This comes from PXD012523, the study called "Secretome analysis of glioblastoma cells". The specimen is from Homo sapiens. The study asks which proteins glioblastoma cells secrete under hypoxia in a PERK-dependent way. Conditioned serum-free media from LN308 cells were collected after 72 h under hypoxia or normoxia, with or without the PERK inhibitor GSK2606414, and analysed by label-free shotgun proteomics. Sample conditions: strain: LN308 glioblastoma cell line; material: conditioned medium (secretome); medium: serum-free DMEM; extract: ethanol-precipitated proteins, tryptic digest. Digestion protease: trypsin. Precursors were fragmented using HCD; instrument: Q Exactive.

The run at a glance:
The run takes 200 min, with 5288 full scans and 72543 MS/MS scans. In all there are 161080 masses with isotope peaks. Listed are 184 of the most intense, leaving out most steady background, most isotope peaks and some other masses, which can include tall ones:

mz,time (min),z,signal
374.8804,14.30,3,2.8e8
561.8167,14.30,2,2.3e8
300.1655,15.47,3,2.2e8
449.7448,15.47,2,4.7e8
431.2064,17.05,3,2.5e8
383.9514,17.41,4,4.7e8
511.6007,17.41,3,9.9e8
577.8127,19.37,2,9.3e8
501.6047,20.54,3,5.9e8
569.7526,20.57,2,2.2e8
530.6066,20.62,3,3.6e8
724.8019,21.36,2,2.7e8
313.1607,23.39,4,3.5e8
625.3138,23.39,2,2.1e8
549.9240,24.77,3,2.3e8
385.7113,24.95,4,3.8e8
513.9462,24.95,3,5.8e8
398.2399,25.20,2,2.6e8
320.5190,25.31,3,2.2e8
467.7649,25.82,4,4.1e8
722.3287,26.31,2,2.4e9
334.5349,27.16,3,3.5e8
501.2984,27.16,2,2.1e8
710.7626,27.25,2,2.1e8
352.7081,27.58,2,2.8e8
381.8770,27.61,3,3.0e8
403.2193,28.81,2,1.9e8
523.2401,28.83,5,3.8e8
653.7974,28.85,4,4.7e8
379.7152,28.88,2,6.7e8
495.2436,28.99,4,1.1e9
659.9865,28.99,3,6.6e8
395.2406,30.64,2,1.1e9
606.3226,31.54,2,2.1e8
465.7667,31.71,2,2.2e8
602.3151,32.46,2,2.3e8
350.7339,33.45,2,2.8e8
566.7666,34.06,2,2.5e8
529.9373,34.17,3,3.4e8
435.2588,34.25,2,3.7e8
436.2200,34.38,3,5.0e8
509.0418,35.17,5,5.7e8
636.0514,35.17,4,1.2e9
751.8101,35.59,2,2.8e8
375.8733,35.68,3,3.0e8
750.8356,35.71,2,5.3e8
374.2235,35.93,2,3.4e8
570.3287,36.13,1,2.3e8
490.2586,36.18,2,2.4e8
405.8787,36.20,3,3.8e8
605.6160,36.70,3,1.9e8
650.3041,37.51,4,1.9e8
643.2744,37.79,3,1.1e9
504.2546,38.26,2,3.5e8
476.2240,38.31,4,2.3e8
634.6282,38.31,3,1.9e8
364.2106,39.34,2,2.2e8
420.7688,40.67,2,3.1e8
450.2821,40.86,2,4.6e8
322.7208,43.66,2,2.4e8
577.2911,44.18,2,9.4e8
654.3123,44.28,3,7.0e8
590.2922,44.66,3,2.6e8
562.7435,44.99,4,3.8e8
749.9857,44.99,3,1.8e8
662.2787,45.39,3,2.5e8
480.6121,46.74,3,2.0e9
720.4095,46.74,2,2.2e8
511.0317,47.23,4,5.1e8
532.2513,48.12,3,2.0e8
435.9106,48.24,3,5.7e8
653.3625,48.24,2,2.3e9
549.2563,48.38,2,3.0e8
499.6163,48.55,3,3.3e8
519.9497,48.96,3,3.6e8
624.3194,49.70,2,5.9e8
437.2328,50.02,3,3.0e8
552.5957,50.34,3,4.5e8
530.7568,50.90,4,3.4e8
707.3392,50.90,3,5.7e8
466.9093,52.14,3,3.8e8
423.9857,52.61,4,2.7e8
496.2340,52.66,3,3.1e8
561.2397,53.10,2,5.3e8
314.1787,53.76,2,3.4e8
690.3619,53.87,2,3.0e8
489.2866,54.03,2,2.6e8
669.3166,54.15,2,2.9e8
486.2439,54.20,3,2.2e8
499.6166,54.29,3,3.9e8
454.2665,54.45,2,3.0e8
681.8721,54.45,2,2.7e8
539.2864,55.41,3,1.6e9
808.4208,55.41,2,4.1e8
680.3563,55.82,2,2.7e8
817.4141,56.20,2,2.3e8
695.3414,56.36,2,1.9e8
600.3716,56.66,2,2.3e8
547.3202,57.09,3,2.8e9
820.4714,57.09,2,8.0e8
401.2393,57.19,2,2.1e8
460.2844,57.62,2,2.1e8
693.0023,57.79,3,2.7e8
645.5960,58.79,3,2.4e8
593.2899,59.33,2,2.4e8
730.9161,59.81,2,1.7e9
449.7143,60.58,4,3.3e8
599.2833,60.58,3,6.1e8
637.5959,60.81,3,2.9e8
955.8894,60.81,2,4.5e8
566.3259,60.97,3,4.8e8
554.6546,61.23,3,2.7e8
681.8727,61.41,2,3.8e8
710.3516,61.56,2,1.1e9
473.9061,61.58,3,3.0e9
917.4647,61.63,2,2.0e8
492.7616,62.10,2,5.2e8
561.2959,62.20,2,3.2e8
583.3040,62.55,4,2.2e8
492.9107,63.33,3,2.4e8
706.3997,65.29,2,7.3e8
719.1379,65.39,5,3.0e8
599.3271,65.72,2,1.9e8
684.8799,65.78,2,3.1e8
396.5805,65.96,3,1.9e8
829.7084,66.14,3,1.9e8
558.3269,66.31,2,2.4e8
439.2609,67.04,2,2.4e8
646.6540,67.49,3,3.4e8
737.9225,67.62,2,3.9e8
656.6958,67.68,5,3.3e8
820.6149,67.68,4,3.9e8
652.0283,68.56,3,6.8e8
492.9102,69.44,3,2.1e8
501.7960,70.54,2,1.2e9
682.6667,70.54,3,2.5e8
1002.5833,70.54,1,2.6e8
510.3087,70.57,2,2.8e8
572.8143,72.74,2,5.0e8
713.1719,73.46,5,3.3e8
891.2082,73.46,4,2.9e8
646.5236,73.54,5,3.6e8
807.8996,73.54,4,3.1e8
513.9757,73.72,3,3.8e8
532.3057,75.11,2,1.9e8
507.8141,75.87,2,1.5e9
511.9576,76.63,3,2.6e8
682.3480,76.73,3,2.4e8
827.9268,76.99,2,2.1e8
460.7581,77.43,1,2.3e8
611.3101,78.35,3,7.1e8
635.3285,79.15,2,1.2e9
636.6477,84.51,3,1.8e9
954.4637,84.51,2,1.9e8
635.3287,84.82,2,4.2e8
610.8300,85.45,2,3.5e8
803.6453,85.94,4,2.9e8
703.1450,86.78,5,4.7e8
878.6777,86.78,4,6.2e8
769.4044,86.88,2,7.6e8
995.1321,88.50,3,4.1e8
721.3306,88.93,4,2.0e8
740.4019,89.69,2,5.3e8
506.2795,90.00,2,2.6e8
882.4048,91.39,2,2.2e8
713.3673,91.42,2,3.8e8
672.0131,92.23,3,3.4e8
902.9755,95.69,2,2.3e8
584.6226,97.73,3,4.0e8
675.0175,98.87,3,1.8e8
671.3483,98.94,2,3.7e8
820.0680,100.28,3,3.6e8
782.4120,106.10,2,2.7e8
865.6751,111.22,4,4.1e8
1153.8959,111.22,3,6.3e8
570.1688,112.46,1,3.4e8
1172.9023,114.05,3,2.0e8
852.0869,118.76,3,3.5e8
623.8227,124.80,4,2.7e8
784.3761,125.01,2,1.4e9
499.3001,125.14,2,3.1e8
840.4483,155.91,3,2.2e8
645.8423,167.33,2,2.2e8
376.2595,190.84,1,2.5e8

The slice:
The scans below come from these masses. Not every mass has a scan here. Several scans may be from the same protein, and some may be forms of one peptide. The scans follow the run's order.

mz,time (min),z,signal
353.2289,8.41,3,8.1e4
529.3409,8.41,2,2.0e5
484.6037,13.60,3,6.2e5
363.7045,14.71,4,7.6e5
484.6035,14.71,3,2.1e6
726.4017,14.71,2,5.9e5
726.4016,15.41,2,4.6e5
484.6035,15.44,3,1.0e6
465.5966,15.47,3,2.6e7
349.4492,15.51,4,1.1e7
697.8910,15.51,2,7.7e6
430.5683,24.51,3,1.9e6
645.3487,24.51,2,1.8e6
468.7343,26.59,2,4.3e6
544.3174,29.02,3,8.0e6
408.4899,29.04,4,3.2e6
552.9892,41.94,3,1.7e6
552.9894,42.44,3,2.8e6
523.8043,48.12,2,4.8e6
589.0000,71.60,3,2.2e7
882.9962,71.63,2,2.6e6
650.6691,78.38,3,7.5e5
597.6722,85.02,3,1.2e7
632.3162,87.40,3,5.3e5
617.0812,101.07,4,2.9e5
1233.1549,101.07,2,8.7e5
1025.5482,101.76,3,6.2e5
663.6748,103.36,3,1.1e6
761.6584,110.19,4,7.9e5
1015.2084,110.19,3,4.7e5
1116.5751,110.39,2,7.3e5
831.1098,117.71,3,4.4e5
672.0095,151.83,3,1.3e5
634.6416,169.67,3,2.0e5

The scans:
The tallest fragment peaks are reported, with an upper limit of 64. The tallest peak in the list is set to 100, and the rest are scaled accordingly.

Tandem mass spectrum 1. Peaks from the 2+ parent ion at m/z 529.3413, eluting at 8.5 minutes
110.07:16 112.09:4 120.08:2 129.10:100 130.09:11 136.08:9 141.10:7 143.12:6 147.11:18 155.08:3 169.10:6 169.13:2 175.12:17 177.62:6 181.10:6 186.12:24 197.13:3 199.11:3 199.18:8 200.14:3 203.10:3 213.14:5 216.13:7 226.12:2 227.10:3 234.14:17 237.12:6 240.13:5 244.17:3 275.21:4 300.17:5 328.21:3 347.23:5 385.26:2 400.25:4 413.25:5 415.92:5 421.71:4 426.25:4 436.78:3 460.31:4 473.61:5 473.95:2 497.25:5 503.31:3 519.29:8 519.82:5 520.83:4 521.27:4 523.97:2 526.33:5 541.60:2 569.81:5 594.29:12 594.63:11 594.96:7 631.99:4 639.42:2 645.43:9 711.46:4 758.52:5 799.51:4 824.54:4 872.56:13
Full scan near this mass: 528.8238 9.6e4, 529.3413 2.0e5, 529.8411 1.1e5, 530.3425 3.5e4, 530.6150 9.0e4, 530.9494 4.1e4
Assignments: y(1) +K at 147.11; y(2) +S at 234.14; y(3) +I at 347.23; y(4) +I at 460.31; y(5) +K(+57.02) at 645.43; y(6) +I at 758.52; y(7) +N at 872.56; y(7)++ at 436.78; b(2) +GK at 186.12; b(3) +N at 300.17; b(4) +I at 413.25; b(6) +K(+57.02)I at 711.46; b(7) +I at 824.54; y(1)-H2O at 129.10; y(1)-NH3 at 130.09; y(2)-H2O at 216.13; b(2)-NH3 at 169.10; a(4) at 385.26; prec-NH3++ at 520.83; internal NIK(+57.02)I at 526.33
Top hit: GKNIK(+57.02)IISK
Estimated probability: 90%

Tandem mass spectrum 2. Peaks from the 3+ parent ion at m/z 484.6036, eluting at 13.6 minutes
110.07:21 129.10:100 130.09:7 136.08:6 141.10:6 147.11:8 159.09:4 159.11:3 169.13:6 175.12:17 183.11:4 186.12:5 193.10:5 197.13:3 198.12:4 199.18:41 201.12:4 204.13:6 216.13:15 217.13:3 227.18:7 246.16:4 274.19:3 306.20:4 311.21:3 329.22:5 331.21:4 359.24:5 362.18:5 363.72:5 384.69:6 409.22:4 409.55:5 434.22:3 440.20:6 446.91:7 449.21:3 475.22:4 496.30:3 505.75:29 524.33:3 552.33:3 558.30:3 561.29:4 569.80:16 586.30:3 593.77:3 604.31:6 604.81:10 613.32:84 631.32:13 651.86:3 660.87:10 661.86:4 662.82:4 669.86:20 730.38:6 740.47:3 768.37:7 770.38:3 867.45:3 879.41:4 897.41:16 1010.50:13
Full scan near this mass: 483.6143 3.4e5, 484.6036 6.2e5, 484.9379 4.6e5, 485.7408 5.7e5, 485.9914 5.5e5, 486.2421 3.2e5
Assignments: y(1) +R at 175.12; y(2) +V at 274.19; y(3) +G at 331.21; y(6) +NH(+57.02)E at 768.37; y(6)++ at 384.69; y(7) +E at 897.41; y(7)++ at 449.21; y(8) +I at 1010.50; y(8)++ at 505.75; y(9)++ +K at 569.80; y(10)++ +S at 613.32; y(11)++ +I at 669.86; y(11)+++ at 446.91; b(2) +II at 227.18; y(7)-H2O at 879.41; y(7)-H2O++ at 440.20; y(9)-NH3++ at 561.29; y(10)-H2O++ at 604.31; y(10)-NH3++ at 604.81; a(2) at 199.18; internal IS-H2O at 183.11; internal SK-H2O at 198.12; internal IS at 201.12; internal SK at 216.13; internal ISK-H2O at 311.21; internal ISK at 329.22; imm H at 110.07
Top hit: IISKIENH(+57.02)EGVR
Estimated probability: 65%
Runners-up: IISKIENHE(+57.02)GVR - 5%
Positional isomers that this scan does not fully resolve.

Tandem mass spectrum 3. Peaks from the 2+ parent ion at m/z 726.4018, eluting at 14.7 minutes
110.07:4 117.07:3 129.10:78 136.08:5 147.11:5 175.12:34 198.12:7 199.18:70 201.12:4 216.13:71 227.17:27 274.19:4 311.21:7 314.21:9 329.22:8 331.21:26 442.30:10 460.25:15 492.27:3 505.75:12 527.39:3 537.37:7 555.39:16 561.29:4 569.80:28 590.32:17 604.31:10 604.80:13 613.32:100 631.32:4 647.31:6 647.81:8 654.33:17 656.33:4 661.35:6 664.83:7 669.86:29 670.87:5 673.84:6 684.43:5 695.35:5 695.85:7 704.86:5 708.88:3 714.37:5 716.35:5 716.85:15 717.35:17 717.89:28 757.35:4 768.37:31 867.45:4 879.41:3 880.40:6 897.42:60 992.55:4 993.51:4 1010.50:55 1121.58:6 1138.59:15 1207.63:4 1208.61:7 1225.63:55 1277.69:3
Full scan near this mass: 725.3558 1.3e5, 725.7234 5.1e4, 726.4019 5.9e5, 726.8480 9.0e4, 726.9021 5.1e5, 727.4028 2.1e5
Assignments: y(1) +R at 175.12; y(2) +V at 274.19; y(3) +G at 331.21; y(4) +E at 460.25; y(5) +H(+57.02) at 654.33; y(6) +N at 768.37; y(7) +E at 897.42; y(8) +I at 1010.50; y(8)++ at 505.75; y(9) +K at 1138.59; y(9)++ at 569.80; y(10) +S at 1225.63; y(10)++ at 613.32; y(11)++ +I at 669.86; b(2) +II at 227.17; b(3) +S at 314.21; b(4) +K at 442.30; b(5) +I at 555.39; b(6) +E at 684.43; b(8) +NH(+57.02) at 992.55; b(9) +E at 1121.58; b(11) +GV at 1277.69; y(7)-H2O at 879.41; y(7)-NH3 at 880.40; y(9)-NH3++ at 561.29; y(10)-NH3 at 1208.61; y(10)-H2O++ at 604.31; y(10)-NH3++ at 604.80; y(11)-NH3++ at 661.35; b(5)-H2O at 537.37; a(2) at 199.18; a(5) at 527.39; prec-NH3++ at 717.89; internal SK-H2O at 198.12; internal IS at 201.12; internal SK at 216.13; internal ISK-H2O at 311.21; internal ISK at 329.22; imm H at 110.07
Top hit: IISKIENH(+57.02)EGVR
Estimated probability: 90%

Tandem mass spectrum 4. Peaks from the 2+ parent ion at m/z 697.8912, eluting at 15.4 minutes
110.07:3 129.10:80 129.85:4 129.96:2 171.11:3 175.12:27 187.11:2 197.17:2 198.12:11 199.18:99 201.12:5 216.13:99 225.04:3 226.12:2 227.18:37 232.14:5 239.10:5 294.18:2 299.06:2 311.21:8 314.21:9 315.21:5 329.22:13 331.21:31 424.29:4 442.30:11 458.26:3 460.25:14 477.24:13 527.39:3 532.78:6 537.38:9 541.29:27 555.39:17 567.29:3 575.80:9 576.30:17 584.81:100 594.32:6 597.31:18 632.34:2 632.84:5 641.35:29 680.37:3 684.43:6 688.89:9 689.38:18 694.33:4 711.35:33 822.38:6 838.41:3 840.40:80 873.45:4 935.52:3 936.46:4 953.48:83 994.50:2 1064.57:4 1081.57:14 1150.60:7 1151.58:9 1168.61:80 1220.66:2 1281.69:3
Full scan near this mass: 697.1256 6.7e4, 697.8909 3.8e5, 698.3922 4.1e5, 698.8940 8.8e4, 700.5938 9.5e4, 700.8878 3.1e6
Relative to scan 3, this peptide measures about 57.02 Da lighter. Recurring here: scan 3's b(2), b(3), b(4), b(5), b(6), y(1), y(3) and y(4). Shifted by that mass: scan 3's b(9) to 1064.57, b(11) to 1220.66, y(5) to 597.31, y(6) to 711.35, y(7) to 840.40.
Assignments: y(1) +R at 175.12; y(3) +GV at 331.21; y(4) +E at 460.25; y(5) +H at 597.31; y(6) +N at 711.35; y(7) +E at 840.40; y(8) +I at 953.48; y(8)++ at 477.24; y(9) +K at 1081.57; y(9)++ at 541.29; y(10) +S at 1168.61; y(10)++ at 584.81; y(11) +I at 1281.69; y(11)++ at 641.35; b(2) +II at 227.18; b(3) +S at 314.21; b(4) +K at 442.30; b(5) +I at 555.39; b(6) +E at 684.43; b(9) +NHE at 1064.57; b(11) +GV at 1220.66; y(6)-NH3 at 694.33; y(7)-H2O at 822.38; y(8)-NH3 at 936.46; y(9)-NH3++ at 532.78; y(10)-H2O at 1150.60; y(10)-NH3 at 1151.58; y(10)-H2O++ at 575.80; y(10)-NH3++ at 576.30; y(11)-H2O++ at 632.34; y(11)-NH3++ at 632.84; b(4)-H2O at 424.29; b(5)-H2O at 537.38; a(2) at 199.18; a(5) at 527.39; prec-H2O++ at 688.89; prec-NH3++ at 689.38; internal SK-H2O at 198.12; internal IS at 201.12; internal SK at 216.13; internal ISK-H2O at 311.21; internal ISK at 329.22; internal SKIE at 458.26; imm H at 110.07
Top hit: IISKIENHEGVR
Estimated probability: 99%

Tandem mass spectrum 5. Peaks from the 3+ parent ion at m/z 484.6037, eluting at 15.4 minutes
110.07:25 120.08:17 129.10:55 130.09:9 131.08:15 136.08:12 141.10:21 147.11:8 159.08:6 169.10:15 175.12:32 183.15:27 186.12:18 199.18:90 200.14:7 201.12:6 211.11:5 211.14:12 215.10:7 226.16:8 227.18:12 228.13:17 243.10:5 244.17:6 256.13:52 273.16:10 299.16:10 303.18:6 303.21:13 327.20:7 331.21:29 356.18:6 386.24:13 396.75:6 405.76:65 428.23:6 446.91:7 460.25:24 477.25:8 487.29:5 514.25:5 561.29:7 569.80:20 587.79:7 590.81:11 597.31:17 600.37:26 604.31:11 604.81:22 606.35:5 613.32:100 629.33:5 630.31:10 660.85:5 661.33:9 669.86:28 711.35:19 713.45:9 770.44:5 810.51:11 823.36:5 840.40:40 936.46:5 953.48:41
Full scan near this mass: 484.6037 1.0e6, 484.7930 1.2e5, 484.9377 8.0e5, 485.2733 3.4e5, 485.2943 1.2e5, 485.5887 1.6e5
The same neutral mass as scan 3, in a different charge state. A modification may sit on another residue here, which would move the fragments between the two sites. The peaks in common include that scan's b(2), y(1), y(3), y(4), y(9)++, y(10)++ and y(11)++.
Assignments: y(1) +R at 175.12; y(3) +GV at 331.21; y(4) +E at 460.25; y(5) +H at 597.31; y(5)++ at 299.16; y(6) +N at 711.35; y(6)++ at 356.18; y(7) +E at 840.40; y(8) +I at 953.48; y(8)++ at 477.25; y(9)++ +K(+57.02) at 569.80; y(10)++ +S at 613.32; y(11)++ +I at 669.86; y(11)+++ at 446.91; b(2) +II at 227.18; y(8)-NH3 at 936.46; y(10)-H2O++ at 604.31; y(10)-NH3++ at 604.81; y(11)-H2O++ at 660.85; a(2) at 199.18; internal IS at 201.12; internal SK(+57.02) at 273.16; internal ISK(+57.02) at 386.24; imm H at 110.07
Top hit: IISK(+57.02)IENHEGVR
Estimated probability: 90%

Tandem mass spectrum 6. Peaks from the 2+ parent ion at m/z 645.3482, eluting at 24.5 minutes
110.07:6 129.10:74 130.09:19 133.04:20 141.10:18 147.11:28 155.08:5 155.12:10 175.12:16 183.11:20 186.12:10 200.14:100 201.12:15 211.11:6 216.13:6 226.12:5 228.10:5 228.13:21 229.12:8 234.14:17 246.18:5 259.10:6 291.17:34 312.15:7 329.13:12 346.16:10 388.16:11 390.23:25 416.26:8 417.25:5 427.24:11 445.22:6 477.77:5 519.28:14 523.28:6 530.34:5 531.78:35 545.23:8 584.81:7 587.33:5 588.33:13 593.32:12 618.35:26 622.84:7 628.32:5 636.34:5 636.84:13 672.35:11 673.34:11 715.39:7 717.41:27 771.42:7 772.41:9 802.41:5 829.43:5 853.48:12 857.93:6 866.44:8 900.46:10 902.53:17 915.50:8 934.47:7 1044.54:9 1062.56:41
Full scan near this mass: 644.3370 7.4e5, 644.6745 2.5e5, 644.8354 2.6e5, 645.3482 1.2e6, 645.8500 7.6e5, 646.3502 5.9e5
Assignments: y(1) +K at 147.11; y(2) +S at 234.14; y(3) +G at 291.17; y(4) +V at 390.23; y(5) +E at 519.28; y(6) +V at 618.35; y(7) +V at 717.41; y(8) +K(+57.02) at 902.53; y(9) +C(+57.02) at 1062.56; y(9)++ at 531.78; y(10)++ +I at 588.33; b(2) +NI at 228.13; b(3) +C(+57.02) at 388.16; b(5) +K(+57.02)V at 672.35; b(6) +V at 771.42; b(7) +E at 900.46; y(1)-H2O at 129.10; y(1)-NH3 at 130.09; y(2)-H2O at 216.13; y(9)-NH3++ at 523.28; b(2)-NH3 at 211.11; a(2) at 200.14; prec-H2O++ at 636.34; prec-NH3++ at 636.84; internal VE-CO at 201.12; internal VE at 229.12; internal C(+57.02)K(+57.02) at 346.16; internal C(+57.02)K(+57.02)V at 445.22; imm C(cam) at 133.04
Top hit: NIC(+57.02)K(+57.02)VVEVGSK
Estimated probability: 90%

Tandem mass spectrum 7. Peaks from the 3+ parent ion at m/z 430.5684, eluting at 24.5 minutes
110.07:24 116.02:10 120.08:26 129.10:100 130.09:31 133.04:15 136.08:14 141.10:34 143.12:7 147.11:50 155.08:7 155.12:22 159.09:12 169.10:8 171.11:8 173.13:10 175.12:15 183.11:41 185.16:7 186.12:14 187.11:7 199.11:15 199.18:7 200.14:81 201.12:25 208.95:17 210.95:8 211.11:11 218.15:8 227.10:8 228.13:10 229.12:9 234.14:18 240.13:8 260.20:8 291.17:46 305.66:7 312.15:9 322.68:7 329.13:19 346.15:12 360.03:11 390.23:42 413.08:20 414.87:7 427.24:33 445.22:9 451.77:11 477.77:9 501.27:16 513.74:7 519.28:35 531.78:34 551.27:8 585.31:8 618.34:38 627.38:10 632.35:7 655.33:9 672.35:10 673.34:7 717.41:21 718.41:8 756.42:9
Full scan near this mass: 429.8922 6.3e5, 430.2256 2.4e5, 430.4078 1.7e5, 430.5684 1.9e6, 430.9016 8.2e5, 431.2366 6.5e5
Same neutral mass as scan 6, at another charge and at about the same time. Shared peaks include scan 6's y(1), y(2), y(3), y(4), y(5), y(6), y(7) and y(9)++.
Assignments: y(1) +K at 147.11; y(2) +S at 234.14; y(3) +G at 291.17; y(4) +V at 390.23; y(5) +E at 519.28; y(6) +V at 618.34; y(7) +V at 717.41; y(8)++ +K(+57.02) at 451.77; y(9)++ +C(+57.02) at 531.78; b(2) +NI at 228.13; b(5) +C(+57.02)K(+57.02)V at 672.35; y(1)-H2O at 129.10; y(1)-NH3 at 130.09; y(4)-NH3++ at 187.11; y(5)-H2O at 501.27; b(2)-NH3 at 211.11; a(2) at 200.14; internal VE-CO at 201.12; internal VE at 229.12; internal C(+57.02)K(+57.02) at 346.15; internal C(+57.02)K(+57.02)V at 445.22; imm C(cam) at 133.04
Top hit: NIC(+57.02)K(+57.02)VVEVGSK
Estimated probability: 90%

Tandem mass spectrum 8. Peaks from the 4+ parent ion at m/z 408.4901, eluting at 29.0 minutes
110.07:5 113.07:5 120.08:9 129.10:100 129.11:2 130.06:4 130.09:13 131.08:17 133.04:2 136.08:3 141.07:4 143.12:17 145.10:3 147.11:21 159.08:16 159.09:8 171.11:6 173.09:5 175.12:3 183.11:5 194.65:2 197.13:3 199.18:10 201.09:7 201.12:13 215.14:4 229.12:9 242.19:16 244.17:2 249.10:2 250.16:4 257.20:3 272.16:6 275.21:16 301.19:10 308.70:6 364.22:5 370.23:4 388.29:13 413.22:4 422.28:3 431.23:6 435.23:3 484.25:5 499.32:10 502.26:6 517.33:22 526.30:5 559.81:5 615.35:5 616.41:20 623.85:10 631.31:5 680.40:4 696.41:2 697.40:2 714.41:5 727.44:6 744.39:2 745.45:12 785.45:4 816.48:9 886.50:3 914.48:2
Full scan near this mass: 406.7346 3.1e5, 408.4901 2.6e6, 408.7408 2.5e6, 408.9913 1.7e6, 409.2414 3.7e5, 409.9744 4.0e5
Assignments: y(1) +K at 147.11; y(2) +K at 275.21; y(3) +L at 388.29; y(3)++ at 194.65; y(4) +E at 517.33; y(5) +V at 616.41; y(5)++ at 308.70; y(6) +E at 745.45; y(7) +A at 816.48; y(11)++ at 559.81; y(12)++ +K at 623.85; y(13)++ +I at 680.40; b(2) +TG at 159.08; b(3) +L at 272.16; b(8) at 714.41; b(10) +TA at 886.50; y(1)-H2O at 129.10; y(1)-NH3 at 130.09; y(2)-H2O at 257.20; y(4)-H2O at 499.32; y(4)-H2O++ at 250.16; y(6)-H2O at 727.44; y(6)-H2O++ at 364.22; y(12)-NH3++ at 615.35; b(2)-H2O at 141.07; b(8)-H2O at 696.41; b(10)-NH3++ at 435.23; a(2) at 131.08; a(3) at 244.17; internal GL-CO at 143.12; internal TA-CO at 145.10; internal GL at 171.11; internal TA at 173.09; internal AE at 201.09; internal EV-CO at 201.12; internal EV at 229.12; internal IK at 242.19
Top hit: TGLIKGSGTAEVELKK
Estimated probability: 99%

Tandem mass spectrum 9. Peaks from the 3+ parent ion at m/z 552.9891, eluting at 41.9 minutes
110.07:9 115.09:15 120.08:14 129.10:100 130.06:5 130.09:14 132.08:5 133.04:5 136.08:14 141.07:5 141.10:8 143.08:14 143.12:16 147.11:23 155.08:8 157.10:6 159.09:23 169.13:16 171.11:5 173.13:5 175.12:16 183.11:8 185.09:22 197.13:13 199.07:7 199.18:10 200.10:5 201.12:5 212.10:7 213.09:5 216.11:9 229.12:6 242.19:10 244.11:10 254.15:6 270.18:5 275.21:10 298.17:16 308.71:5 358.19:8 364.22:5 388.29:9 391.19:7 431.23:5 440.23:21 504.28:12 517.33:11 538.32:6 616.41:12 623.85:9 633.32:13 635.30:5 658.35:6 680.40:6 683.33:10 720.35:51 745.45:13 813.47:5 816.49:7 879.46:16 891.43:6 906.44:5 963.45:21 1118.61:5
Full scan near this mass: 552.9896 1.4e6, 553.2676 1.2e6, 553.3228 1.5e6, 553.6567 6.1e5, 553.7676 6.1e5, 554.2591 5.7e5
Against scan 8, this peptide measures about 26.01 Da heavier. Shared peaks include that scan's y(3), y(4), y(5), y(5)++, y(6), y(7), y(12)++ and y(13)++. Moved by the same mass: that scan's b(2) to 185.09, b(3) to 298.17.
Assignments: y(1) +K at 147.11; y(2) +K at 275.21; y(3) +L at 388.29; y(4) +E at 517.33; y(5) +V at 616.41; y(5)++ at 308.71; y(6) +E at 745.45; y(7) +A at 816.49; y(11) at 1118.61; y(12)++ +K at 623.85; y(13)++ +I at 680.40; b(2) +(+26.02)-TG at 185.09; b(3) +L at 298.17; b(5)++ +IK at 270.18; y(1)-H2O at 129.10; y(1)-NH3 at 130.09; y(6)-H2O++ at 364.22; a(2) at 157.10
Top hit: (+26.02)-TGLIKGSGTAEVELKK
Estimated probability: 85%

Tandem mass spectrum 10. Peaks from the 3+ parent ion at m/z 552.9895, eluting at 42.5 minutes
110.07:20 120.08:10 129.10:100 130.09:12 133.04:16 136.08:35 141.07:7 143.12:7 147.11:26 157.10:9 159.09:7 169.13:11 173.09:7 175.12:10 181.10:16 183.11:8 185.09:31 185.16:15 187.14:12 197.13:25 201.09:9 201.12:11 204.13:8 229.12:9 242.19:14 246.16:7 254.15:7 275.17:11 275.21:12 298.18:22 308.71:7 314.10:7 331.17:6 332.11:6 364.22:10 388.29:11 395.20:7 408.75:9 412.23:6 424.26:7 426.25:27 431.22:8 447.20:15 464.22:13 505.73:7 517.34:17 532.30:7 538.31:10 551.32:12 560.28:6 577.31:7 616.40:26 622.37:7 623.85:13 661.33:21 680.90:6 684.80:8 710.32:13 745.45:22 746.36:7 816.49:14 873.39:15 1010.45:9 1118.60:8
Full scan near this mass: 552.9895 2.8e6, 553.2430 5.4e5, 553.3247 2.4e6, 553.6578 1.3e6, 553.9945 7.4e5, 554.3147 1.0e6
Same precursor as scan 9. The peaks in common include scan 9's y(3), y(4), y(5), y(5)++, y(6), y(7), y(11) and y(12)++.
Assignments: y(1) +K at 147.11; y(2) +K at 275.21; y(3) +L at 388.29; y(4) +E at 517.34; y(5) +V at 616.40; y(5)++ at 308.71; y(6) +E at 745.45; y(7) +A at 816.49; y(7)++ at 408.75; y(11) at 1118.60; y(12)++ +K at 623.85; b(2) +(+26.02)-TG at 185.09; b(3) +L at 298.18; y(1)-H2O at 129.10; y(1)-NH3 at 130.09; y(6)-H2O++ at 364.22; b(9)-H2O++ at 412.23; a(2) at 157.10
Top hit: (+26.02)-TGLIKGSGTAEVELKK
Estimated probability: 85%

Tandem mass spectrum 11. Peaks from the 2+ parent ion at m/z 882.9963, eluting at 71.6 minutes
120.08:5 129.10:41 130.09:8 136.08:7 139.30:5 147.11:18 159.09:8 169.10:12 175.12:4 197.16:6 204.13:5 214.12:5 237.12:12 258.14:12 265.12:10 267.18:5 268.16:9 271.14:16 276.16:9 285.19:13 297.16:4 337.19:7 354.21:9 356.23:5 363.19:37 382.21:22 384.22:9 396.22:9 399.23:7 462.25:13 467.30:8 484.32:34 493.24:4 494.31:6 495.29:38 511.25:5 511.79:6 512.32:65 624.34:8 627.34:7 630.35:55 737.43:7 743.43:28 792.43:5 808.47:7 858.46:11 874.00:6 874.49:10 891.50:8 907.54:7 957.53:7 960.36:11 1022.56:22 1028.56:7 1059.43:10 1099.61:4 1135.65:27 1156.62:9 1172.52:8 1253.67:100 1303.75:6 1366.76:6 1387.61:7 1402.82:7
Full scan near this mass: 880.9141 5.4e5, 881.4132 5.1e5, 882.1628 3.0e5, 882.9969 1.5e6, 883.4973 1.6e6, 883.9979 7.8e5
Assignments: y(1) +K at 147.11; y(2) +E at 276.16; y(3) +S at 363.19; y(4) +V at 462.25; y(6) +PA at 630.35; y(7) +L at 743.43; y(8) +D at 858.46; y(9) +V at 957.53; y(10) +A at 1028.56; y(12) +GA at 1156.62; y(13) +P at 1253.67; y(13)++ at 627.34; y(14) +L at 1366.76; b(3) +KGV at 285.19; b(4) +N at 399.23; b(5) +L at 512.32; b(8) +PGA at 737.43; b(9) +A at 808.47; b(10) +V at 907.54; b(11) +D at 1022.56; b(11)++ at 511.79; b(12) +L at 1135.65; b(14) +PA at 1303.75; b(15) +V at 1402.82; y(1)-H2O at 129.10; y(1)-NH3 at 130.09; y(2)-H2O at 258.14; b(2)-NH3 at 169.10; b(3)-H2O at 267.18; b(3)-NH3 at 268.16; b(4)-NH3 at 382.21; b(5)-H2O at 494.31; b(5)-NH3 at 495.29; b(9)-NH3++ at 396.22; a(5) at 484.32; prec-H2O++ at 874.00; prec-NH3++ at 874.49; internal VN at 214.12; internal GVN at 271.14; internal PGAA at 297.16; internal GVNL at 384.22; internal PGAAVD at 511.25
Top hit: KGVNLPGAAVDLPAVSEK
Estimated probability: 99%

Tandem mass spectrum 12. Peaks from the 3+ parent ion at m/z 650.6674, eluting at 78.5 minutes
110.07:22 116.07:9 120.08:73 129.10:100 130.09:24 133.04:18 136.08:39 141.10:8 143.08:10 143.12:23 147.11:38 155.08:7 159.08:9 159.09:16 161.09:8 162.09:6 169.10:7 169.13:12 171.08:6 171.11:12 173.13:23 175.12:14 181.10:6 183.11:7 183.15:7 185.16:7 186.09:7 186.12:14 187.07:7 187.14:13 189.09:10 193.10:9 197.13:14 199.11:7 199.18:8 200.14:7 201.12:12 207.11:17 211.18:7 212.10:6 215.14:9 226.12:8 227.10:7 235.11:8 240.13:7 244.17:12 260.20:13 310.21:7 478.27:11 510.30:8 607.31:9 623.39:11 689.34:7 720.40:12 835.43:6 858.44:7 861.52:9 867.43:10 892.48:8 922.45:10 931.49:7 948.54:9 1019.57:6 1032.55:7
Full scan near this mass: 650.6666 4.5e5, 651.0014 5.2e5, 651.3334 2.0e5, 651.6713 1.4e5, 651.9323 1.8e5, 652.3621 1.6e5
Assignments: y(1) +K at 147.11; y(2) +I at 260.20; y(4) +SM at 478.27; y(5) +E at 607.31; y(6) +L at 720.40; y(7) +M(+15.99) at 867.43; b(2) +(+57.02)-AG at 186.09; b(5) +KPV at 510.30; b(6) +I at 623.39; y(1)-H2O at 129.10; y(1)-NH3 at 130.09; y(8)-CH4SO at 931.49; imm C(cam) at 133.04
Top hit: (+57.02)-AGKPVIC(+57.02)ATQM(+15.99)LESMIK
Estimated probability: 70%

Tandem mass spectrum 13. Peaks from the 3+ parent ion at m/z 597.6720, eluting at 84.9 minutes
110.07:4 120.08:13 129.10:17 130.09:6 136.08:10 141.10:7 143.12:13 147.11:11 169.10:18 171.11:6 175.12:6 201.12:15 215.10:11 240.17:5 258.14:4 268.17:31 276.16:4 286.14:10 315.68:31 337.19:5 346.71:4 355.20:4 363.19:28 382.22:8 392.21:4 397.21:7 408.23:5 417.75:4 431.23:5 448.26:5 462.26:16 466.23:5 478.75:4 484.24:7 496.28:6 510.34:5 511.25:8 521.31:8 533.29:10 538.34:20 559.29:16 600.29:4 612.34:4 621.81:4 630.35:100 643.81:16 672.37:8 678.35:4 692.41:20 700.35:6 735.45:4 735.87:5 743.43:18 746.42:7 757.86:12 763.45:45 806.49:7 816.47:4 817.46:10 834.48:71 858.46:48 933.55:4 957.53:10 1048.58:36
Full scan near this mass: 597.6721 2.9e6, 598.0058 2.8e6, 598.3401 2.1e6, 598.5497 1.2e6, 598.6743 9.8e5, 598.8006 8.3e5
Assignments: no ion series assigned
Top hit: no reliable match

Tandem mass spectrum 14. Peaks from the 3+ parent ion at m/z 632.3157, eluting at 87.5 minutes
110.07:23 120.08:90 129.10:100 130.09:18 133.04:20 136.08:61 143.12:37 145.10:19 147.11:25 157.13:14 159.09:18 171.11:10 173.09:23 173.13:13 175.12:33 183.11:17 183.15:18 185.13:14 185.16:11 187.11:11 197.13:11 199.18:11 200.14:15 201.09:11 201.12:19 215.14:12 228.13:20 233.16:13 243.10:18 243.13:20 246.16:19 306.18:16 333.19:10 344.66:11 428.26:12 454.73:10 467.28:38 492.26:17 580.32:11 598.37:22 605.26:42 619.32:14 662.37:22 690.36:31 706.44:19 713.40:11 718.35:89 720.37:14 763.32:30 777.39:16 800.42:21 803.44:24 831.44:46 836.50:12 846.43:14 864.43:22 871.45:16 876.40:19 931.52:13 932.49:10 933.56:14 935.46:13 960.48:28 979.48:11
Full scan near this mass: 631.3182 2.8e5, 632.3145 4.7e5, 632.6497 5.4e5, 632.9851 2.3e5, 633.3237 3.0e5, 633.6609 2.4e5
Assignments: y(1) +R at 175.12; y(2) +A at 246.16; y(4) +M(+15.99)V at 492.26; y(6) +GI at 662.37; y(7) +D at 777.39; y(8) +S at 864.43; y(9) +A at 935.46; b(4) at 605.26; b(5) +I at 718.35; b(6) +L at 831.44; b(7) +E at 960.48; y(4)-CH4SO at 428.26; y(6)-CH4SO at 598.37; y(8)-CH4SO at 800.42; a(5) at 690.36; a(6) at 803.44; a(7) at 932.49; imm F at 120.08
Top hit: (+57.02)-RFDEILEASDGIM(+15.99)VAR
Estimated probability: 60%
Runners-up: RFDE(+57.02)ILEASDGIM(+15.99)VAR - 5%
Positional isomers that this scan does not fully resolve.

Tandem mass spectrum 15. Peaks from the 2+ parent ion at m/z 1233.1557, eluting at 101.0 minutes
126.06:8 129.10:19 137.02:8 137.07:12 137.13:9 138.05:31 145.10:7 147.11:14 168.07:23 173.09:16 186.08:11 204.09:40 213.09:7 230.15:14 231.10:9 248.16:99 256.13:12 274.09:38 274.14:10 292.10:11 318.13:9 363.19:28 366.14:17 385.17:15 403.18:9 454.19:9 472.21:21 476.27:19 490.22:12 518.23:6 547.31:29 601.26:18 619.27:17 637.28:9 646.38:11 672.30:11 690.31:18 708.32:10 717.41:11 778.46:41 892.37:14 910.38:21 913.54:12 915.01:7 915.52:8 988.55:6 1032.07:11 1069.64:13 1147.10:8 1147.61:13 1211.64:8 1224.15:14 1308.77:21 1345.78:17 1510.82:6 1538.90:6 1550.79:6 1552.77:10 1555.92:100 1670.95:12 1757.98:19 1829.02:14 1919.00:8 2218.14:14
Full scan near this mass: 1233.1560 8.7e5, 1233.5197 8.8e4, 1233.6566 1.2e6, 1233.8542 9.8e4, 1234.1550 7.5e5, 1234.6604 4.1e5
Assignments: y(1) +K at 147.11; y(2) +T at 248.16; y(3) +D at 363.19; y(4) +L at 476.27; y(5) +A at 547.31; y(6) +V at 646.38; y(7) +A at 717.41; y(9) +PV at 913.54; y(10) +R at 1069.64; y(12) +LY at 1345.78; y(14) +PI at 1555.92; y(14)++ at 778.46; y(15) +D at 1670.95; y(16) +S at 1757.98; y(17) +A at 1829.02; y(17)++ at 915.01; y(18)++ +F at 988.55; y(19)++ +S at 1032.07; y(21)++ +TE at 1147.10; b(2) +TA at 173.09; b(3) +T at 274.14; b(4) +E at 403.18; b(5) +S at 490.22; b(6) +F at 637.28; b(7) +A at 708.32; b(9) +SD at 910.38; b(14) at 1552.77; b(18) at 1919.00; b(21) +ALD at 2218.14; y(1)-H2O at 129.10; y(2)-H2O at 230.15; y(14)-NH3 at 1538.90; b(3)-H2O at 256.13; b(4)-H2O at 385.17; b(5)-H2O at 472.21; b(6)-H2O at 619.27; b(7)-H2O at 690.31; b(9)-H2O at 892.37; a(2) at 145.10; prec-H2O++ at 1224.15; internal DP at 213.09; internal TE at 231.10; internal TES at 318.13; y(17)++ iso1 at 915.52; y(21)++ iso1 at 1147.61
Top hit: TATESFASDPILYRPVAVALDTK
Estimated probability: 99%

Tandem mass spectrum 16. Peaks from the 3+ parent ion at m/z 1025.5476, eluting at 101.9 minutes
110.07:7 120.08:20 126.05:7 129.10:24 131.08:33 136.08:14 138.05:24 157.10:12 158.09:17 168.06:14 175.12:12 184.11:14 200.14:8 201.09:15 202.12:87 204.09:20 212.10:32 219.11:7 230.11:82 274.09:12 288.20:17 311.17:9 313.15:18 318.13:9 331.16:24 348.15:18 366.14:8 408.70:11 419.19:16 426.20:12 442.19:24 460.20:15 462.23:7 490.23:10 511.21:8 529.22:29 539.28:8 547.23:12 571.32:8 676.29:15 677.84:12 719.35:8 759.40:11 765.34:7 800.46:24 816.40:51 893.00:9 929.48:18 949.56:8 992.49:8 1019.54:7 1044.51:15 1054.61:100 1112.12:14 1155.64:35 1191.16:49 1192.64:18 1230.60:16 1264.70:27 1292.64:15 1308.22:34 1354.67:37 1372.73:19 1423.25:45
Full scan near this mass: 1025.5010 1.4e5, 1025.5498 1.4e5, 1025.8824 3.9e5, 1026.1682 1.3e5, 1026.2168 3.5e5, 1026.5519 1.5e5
Assignments: y(1) +R at 175.12; y(2) +I at 288.20; y(5) +GPE at 571.32; y(7) +TK at 800.46; y(16)++ at 893.00; y(19)++ +PIL at 1054.61; y(20)++ +D at 1112.12; y(21)++ +S at 1155.64; y(22)++ +A at 1191.16; y(23)++ +F at 1264.70; y(24)++ +S at 1308.22; y(25)++ +E at 1372.73; y(26)++ +T at 1423.25; b(2) +(+57.02)-TA at 230.11; b(3) +T at 331.16; b(4) +E at 460.20; b(5) +S at 547.23; b(7) +FA at 765.34; y(1)-NH3 at 158.09; b(2)-H2O at 212.10; b(3)-H2O at 313.15; b(4)-H2O at 442.19; b(5)-H2O at 529.22; b(6)-H2O at 676.29; a(1) at 131.08; a(2) at 202.12; prec-H2O+++ at 1019.54; internal FA at 219.11; internal TES at 318.13; imm F at 120.08; imm Y at 136.08
Top hit: (+57.02)-TATESFASDPILYRPVAVALDTKGPEIR
Estimated probability: 75%

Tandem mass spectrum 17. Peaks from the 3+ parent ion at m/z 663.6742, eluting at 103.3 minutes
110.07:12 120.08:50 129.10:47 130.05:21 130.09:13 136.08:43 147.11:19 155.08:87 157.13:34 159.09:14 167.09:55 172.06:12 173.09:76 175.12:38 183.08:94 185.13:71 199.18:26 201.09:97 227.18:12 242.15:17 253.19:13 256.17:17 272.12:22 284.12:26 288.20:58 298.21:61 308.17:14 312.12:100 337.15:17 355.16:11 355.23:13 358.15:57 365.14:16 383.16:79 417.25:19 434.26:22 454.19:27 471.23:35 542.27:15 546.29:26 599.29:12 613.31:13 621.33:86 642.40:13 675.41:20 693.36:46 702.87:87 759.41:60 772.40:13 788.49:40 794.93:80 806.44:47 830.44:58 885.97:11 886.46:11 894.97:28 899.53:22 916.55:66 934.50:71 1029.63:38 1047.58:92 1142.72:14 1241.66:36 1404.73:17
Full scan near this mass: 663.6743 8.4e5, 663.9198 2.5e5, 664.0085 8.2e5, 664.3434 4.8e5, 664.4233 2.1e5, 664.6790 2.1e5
Assignments: y(1) +R at 175.12; y(2) +L at 288.20; y(3) +E at 417.25; y(4) +E at 546.29; y(5) +F at 693.36; y(6) +L at 806.44; y(7) +Q at 934.50; y(8) +L at 1047.58; y(9) +H(+57.02) at 1241.66; y(9)++ at 621.33; y(10) +Y at 1404.73; y(10)++ at 702.87; y(11)++ +I at 759.41; y(12)++ +A at 794.93; y(13)++ +A at 830.44; y(14)++ +E at 894.97; b(2) +EA at 201.09; y(14)-H2O++ at 885.97; y(14)-NH3++ at 886.46; b(2)-H2O at 183.08; b(3)-H2O at 312.12; b(4)-H2O at 383.16; b(5)-H2O at 454.19; a(2) at 173.09; internal AI-CO at 157.13; internal AI at 185.13; internal LQ at 242.15; internal AAI at 256.17; internal AEA at 272.12; internal H(+57.02)L at 308.17; internal LQL at 355.23; internal YH(+57.02) at 358.15; internal IYH(+57.02) at 471.23; internal AIYH(+57.02) at 542.27; internal YH(+57.02)LQ at 599.29; imm H at 110.07; imm F at 120.08; imm Y at 136.08
Top hit: EAEAAIYH(+57.02)LQLFEELR
Estimated probability: 90%

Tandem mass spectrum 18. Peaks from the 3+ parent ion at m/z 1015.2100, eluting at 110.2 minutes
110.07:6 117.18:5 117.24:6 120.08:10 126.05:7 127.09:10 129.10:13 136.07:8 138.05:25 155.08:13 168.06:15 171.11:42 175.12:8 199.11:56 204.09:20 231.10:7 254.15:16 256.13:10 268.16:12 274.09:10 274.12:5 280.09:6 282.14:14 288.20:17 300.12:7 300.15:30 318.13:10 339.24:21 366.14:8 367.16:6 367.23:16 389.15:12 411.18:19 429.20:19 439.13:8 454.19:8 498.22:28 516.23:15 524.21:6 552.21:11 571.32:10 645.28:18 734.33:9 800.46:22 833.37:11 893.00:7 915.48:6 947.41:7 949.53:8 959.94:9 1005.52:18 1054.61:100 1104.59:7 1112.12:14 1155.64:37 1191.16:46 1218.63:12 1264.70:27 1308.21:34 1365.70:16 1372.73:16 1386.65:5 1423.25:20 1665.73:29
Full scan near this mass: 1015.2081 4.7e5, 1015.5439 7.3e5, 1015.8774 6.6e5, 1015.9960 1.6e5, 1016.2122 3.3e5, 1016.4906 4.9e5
Assignments: y(1) +R at 175.12; y(2) +I at 288.20; y(5) +GPE at 571.32; y(7) +TK at 800.46; y(8) +D at 915.48; y(16)++ at 893.00; y(17)++ +L at 949.53; y(19)++ +PI at 1054.61; y(20)++ +D at 1112.12; y(21)++ +S at 1155.64; y(22)++ +A at 1191.16; y(23)++ +F at 1264.70; y(24)++ +S at 1308.21; y(25)++ +E at 1372.73; y(26)++ +T at 1423.25; b(2) +(+26.02)-TA at 199.11; b(3) +T at 300.15; b(4) +E at 429.20; b(5) +S at 516.23; b(7) +FA at 734.33; b(3)-H2O at 282.14; b(4)-H2O at 411.18; b(5)-H2O at 498.22; b(6)-H2O at 645.28; a(2) at 171.11; internal GP-CO at 127.09; internal GP at 155.08; internal TE at 231.10; internal PVA at 268.16; internal SDP at 300.12; internal TES at 318.13; internal PVAV at 367.23; imm F at 120.08; imm Y at 136.07
Top hit: (+26.02)-TATESFASDPILYRPVAVALDTKGPEIR
Estimated probability: 85%

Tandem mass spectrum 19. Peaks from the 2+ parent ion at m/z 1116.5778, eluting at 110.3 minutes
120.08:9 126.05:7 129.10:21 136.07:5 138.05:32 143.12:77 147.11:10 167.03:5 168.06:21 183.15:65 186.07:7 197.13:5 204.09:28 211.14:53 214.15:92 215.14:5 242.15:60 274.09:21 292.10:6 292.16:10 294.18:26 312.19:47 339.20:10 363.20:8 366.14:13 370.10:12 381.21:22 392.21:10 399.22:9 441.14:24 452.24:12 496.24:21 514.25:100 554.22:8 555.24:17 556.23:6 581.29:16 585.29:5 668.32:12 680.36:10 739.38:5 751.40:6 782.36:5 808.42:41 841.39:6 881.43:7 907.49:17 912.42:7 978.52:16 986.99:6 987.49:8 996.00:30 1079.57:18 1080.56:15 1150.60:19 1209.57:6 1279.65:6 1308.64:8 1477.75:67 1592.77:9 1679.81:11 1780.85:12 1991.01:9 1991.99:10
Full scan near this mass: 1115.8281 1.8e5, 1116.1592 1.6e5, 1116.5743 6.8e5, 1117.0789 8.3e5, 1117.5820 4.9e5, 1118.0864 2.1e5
Assignments: y(1) +K at 147.11; y(2) +F at 294.18; y(3) +S at 381.21; y(5) +EA at 581.29; y(6) +V at 680.36; y(7) +A at 751.40; y(8) +G at 808.42; y(9) +V at 907.49; y(10) +A at 978.52; y(11) +T at 1079.57; y(12) +A at 1150.60; y(13) +E at 1279.65; y(15) +PT at 1477.75; y(15)++ at 739.38; y(16) +D at 1592.77; y(17) +S at 1679.81; y(18) +T at 1780.85; y(20)++ +PI at 996.00; b(2) +(+57.02)-LA at 242.15; b(3) +P at 339.20; y(1)-H2O at 129.10; y(3)-H2O at 363.20; y(20)-H2O++ at 986.99; y(20)-NH3++ at 987.49; a(1) at 143.12; a(2) at 214.15; internal PI-CO at 183.15; internal IT-H2O at 197.13; internal PI at 211.14; internal IT at 215.14; internal PIT at 312.19; internal PITS at 399.22; internal PITSD at 514.25; imm F at 120.08
Top hit: (+57.02)-LAPITSDPTEATAVGAVEASFK
Estimated probability: 65%

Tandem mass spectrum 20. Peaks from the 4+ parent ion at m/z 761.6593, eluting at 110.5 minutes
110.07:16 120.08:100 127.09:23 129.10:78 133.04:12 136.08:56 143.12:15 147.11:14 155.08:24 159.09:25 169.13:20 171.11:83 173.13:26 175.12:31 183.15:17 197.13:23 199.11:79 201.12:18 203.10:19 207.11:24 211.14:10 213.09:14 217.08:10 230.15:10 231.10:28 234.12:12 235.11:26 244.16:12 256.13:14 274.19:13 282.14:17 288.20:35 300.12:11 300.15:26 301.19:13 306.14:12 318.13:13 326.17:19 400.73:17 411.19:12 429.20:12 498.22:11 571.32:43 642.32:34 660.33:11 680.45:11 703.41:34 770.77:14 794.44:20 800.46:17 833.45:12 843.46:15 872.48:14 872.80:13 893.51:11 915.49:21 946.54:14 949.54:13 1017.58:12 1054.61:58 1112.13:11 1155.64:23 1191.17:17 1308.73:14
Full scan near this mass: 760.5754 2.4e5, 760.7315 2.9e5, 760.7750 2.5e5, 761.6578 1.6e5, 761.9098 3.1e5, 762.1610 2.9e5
The same neutral mass as scan 18, in a different charge state and at about the same time. Shared peaks include that scan's y(5), y(7), y(8), y(17)++, y(19)++, y(20)++, y(21)++ and y(22)++.
Assignments: y(1) +R at 175.12; y(2) +I at 288.20; y(5) +GPE at 571.32; y(7) +TK at 800.46; y(7)++ at 400.73; y(8) +D at 915.49; y(17)++ at 949.54; y(19)++ +PI at 1054.61; y(19)+++ at 703.41; y(20)++ +D at 1112.13; y(21)++ +S at 1155.64; y(21)+++ at 770.77; y(22)++ +A at 1191.17; y(22)+++ at 794.44; y(23)+++ +F at 843.46; y(24)+++ +S at 872.48; b(2) +(+26.02)-TA at 199.11; b(3) +T at 300.15; b(4) +E at 429.20; b(3)-H2O at 282.14; b(4)-H2O at 411.19; b(5)-H2O at 498.22; a(2) at 171.11; internal GP-CO at 127.09; internal GP at 155.08; internal PV-CO at 169.13; internal PI-CO at 183.15; internal PV at 197.13; internal TE-CO at 203.10; internal SF-CO at 207.11; internal PI at 211.14; internal DP at 213.09; internal ES at 217.08; internal TK at 230.15; internal TE at 231.10; internal SF at 235.11; internal SDP at 300.12; internal SFA at 306.14; internal TES at 318.13; internal DPI at 326.17; imm F at 120.08; imm Y at 136.08
Top hit: (+26.02)-TATESFASDPILYRPVAVALDTKGPEIR
Estimated probability: 85%

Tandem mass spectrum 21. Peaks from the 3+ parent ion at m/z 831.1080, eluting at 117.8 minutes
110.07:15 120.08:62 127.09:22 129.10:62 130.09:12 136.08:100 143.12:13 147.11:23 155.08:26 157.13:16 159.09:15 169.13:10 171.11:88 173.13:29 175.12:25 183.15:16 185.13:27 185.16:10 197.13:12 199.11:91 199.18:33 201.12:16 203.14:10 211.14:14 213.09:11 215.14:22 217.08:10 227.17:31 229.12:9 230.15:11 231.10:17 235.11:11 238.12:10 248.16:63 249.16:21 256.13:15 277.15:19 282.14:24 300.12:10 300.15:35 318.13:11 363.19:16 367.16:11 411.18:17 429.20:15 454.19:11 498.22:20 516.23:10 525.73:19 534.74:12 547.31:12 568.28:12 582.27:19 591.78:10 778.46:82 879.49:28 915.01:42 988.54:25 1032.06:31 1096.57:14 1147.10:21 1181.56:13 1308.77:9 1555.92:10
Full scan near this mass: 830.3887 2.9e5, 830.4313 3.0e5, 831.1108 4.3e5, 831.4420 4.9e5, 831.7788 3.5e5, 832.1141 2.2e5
Against scan 15, the neutral mass is about 26.01 Da heavier. Shared peaks include scan 15's y(3), y(5), y(14), y(14)++, y(17)++, y(18)++, y(19)++ and y(21)++. Shifted by that mass: scan 15's b(4) to 429.20, b(5) to 516.23.
Assignments: y(1) +K at 147.11; y(2) +T at 248.16; y(3) +D at 363.19; y(5) +AL at 547.31; y(14) at 1555.92; y(14)++ at 778.46; y(16)++ +SD at 879.49; y(17)++ +A at 915.01; y(18)++ +F at 988.54; y(19)++ +S at 1032.06; y(20)++ +E at 1096.57; y(21)++ +T at 1147.10; b(2) +(+26.02)-TA at 199.11; b(3) +T at 300.15; b(4) +E at 429.20; b(5) +S at 516.23; y(1)-H2O at 129.10; y(1)-NH3 at 130.09; y(2)-H2O at 230.15; b(3)-H2O at 282.14; b(4)-H2O at 411.18; b(5)-H2O at 498.22; a(2) at 171.11; internal AL-CO at 157.13; internal PV-CO at 169.13; internal PI-CO at 183.15; internal AL at 185.13; internal PV at 197.13; internal IL-CO at 199.18; internal LD-CO at 201.12; internal PI at 211.14; internal DP at 213.09; internal ES at 217.08; internal IL at 227.17; internal LD at 229.12; internal TE at 231.10; internal SF at 235.11; internal LY-CO at 249.16; internal LY at 277.15; internal SDP at 300.12; internal TES at 318.13; imm F at 120.08; imm Y at 136.08
Top hit: (+26.02)-TATESFASDPILYRPVAVALDTK
Estimated probability: 80%

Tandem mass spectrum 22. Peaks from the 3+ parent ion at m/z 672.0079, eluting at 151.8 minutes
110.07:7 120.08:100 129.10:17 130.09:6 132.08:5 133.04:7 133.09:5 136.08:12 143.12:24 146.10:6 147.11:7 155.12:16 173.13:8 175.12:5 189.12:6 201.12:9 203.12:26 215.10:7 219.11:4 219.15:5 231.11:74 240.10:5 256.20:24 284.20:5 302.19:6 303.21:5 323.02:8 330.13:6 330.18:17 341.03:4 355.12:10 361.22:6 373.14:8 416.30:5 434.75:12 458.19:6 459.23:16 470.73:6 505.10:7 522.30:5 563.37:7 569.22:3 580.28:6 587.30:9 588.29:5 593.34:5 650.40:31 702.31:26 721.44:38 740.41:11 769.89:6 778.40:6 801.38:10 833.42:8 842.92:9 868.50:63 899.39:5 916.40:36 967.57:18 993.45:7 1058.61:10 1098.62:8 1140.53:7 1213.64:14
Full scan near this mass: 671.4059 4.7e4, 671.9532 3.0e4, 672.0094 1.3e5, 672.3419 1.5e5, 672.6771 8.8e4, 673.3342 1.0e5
Assignments: y(1) +K at 147.11; y(2) +R at 303.21; y(3) +I at 416.30; y(4) +F at 563.37; y(5) +S at 650.40; y(6) +A at 721.44; y(6)++ at 361.22; y(7) +F at 868.50; y(7)++ at 434.75; y(8) +V at 967.57; y(9) +M at 1098.62; y(10) +D at 1213.64; y(13)++ +QDV at 778.40; y(14)++ +E at 842.92; b(2) +(+26.02)-FG at 231.11; b(3) +V at 330.18; b(4) +E at 459.23; b(6) +QD at 702.31; b(7) +V at 801.38; b(8) +D at 916.40; y(1)-H2O at 129.10; y(1)-NH3 at 130.09; y(13)-NH3++ at 769.89; a(1) at 146.10; a(2) at 203.12; a(3) at 302.19; internal DV at 215.10; internal FA at 219.11; internal DVD at 330.13; internal EQD-H2O at 355.12; internal EQD at 373.14; internal QDVD at 458.19; imm F at 120.08
Top hit: (+26.02)-FGVEQDVDMVFASFIRK
Estimated probability: 90%

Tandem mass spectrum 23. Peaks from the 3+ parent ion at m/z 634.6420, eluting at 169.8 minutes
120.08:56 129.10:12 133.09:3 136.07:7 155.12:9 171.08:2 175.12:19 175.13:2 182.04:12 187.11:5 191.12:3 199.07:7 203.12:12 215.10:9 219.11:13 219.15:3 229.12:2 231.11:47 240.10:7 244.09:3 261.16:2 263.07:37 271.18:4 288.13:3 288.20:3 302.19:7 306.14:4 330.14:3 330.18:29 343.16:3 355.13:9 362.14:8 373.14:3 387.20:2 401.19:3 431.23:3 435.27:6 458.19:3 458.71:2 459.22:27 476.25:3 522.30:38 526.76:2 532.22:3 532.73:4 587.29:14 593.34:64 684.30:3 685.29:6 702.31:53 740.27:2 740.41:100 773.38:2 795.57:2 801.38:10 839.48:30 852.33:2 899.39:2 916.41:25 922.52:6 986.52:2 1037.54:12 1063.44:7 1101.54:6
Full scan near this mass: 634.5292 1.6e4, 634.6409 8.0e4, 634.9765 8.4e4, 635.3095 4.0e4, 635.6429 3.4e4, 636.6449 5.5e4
Relative to scan 22, the neutral mass is about 112.10 Da lighter. Recurring here: scan 22's b(2), b(3), b(4), b(6), b(7) and b(8). Moved by the same mass: scan 22's y(9) to 986.52 (y(8) here), y(10) to 1101.54 (y(9) here).
Assignments: y(1) +R at 175.12; y(2) +I at 288.20; y(3) +F at 435.27; y(4) +S at 522.30; y(5) +A at 593.34; y(6) +F at 740.41; y(7) +V at 839.48; y(8) +M(+15.99) at 986.52; y(9) +D at 1101.54; b(2) +(+26.02)-FG at 231.11; b(3) +V at 330.18; b(4) +E at 459.22; b(5) +Q at 587.29; b(6) +D at 702.31; b(7) +V at 801.38; b(8) +D at 916.41; b(9) +M(+15.99) at 1063.44; y(2)-NH3 at 271.18; y(8)-CH4SO at 922.52; y(9)-CH4SO at 1037.54; b(6)-H2O at 684.30; b(6)-NH3 at 685.29; b(8)-NH3 at 899.39; a(2) at 203.12; a(3) at 302.19; a(4) at 431.23; a(7) at 773.38; internal DV-CO at 187.11; internal FA-CO at 191.12; internal DV at 215.10; internal FA at 219.11; internal QD at 244.09; internal FI at 261.16; internal DM(+15.99) at 263.07; internal FAS-H2O at 288.13; internal FAS at 306.14; internal QDV at 343.16; internal EQD-H2O at 355.13; internal VDM(+15.99) at 362.14; internal EQD at 373.14; internal QDVD at 458.19; imm F at 120.08
Top hit: (+26.02)-FGVEQDVDM(+15.99)VFASFIR
Estimated probability: 85%

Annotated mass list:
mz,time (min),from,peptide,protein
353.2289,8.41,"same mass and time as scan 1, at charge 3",GKNIK(+57.02)IISK,PKM
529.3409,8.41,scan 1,GKNIK(+57.02)IISK,PKM
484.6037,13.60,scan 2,IISKIENH(+57.02)EGVR (uncertain),"PKM, if the peptide is right"
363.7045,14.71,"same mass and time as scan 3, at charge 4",IISKIENH(+57.02)EGVR,PKM
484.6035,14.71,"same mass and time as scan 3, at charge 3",IISKIENH(+57.02)EGVR,PKM
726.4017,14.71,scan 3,IISKIENH(+57.02)EGVR,PKM
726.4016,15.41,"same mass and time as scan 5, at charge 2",IISK(+57.02)IENHEGVR,PKM
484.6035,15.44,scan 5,IISK(+57.02)IENHEGVR,PKM
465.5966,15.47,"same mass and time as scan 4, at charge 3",IISKIENHEGVR,PKM
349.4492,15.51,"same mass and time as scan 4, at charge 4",IISKIENHEGVR,PKM
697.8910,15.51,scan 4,IISKIENHEGVR,PKM
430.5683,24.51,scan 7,NIC(+57.02)K(+57.02)VVEVGSK,PKM
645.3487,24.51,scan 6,NIC(+57.02)K(+57.02)VVEVGSK,PKM
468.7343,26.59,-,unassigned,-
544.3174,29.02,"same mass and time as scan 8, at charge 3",TGLIKGSGTAEVELKK,PKM
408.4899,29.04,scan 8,TGLIKGSGTAEVELKK,PKM
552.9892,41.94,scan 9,(+26.02)-TGLIKGSGTAEVELKK,PKM
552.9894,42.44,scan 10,(+26.02)-TGLIKGSGTAEVELKK,PKM
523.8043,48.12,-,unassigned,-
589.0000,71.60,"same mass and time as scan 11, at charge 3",KGVNLPGAAVDLPAVSEK,PKM
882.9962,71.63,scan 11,KGVNLPGAAVDLPAVSEK,PKM
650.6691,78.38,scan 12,(+57.02)-AGKPVIC(+57.02)ATQM(+15.99)LESMIK (uncertain),"PKM, if the peptide is right"
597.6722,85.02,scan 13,unassigned,-
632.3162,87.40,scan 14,(+57.02)-RFDEILEASDGIM(+15.99)VAR (uncertain),"PKM, if the peptide is right"
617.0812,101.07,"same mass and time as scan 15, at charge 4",TATESFASDPILYRPVAVALDTK,PKM
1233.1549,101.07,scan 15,TATESFASDPILYRPVAVALDTK,PKM
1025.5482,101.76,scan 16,(+57.02)-TATESFASDPILYRPVAVALDTKGPEIR (uncertain),"PKM, if the peptide is right"
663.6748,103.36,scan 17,EAEAAIYH(+57.02)LQLFEELR,PKM
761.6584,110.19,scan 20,(+26.02)-TATESFASDPILYRPVAVALDTKGPEIR,PKM
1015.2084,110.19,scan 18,(+26.02)-TATESFASDPILYRPVAVALDTKGPEIR,PKM
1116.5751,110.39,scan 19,(+57.02)-LAPITSDPTEATAVGAVEASFK (uncertain),"PKM, if the peptide is right"
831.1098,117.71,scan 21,(+26.02)-TATESFASDPILYRPVAVALDTK (uncertain),"PKM, if the peptide is right"
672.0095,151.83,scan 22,(+26.02)-FGVEQDVDMVFASFIRK,PKM
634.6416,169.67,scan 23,(+26.02)-FGVEQDVDM(+15.99)VFASFIR,PKM

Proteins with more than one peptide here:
- Scans 1, 3, 4, 5, 6, 7, 8, 9, 10, 11, 15, 17, 18, 20, 22 and 23: 10 peptides of Pyruvate kinase PKM (PKM, P14618). These scans cover residues 93-136, 163-173, 207-224, 231-247, 262-278 and 384-399 of its 531 residues. Scans 2, 12, 14, 16, 19 and 21 may belong here too.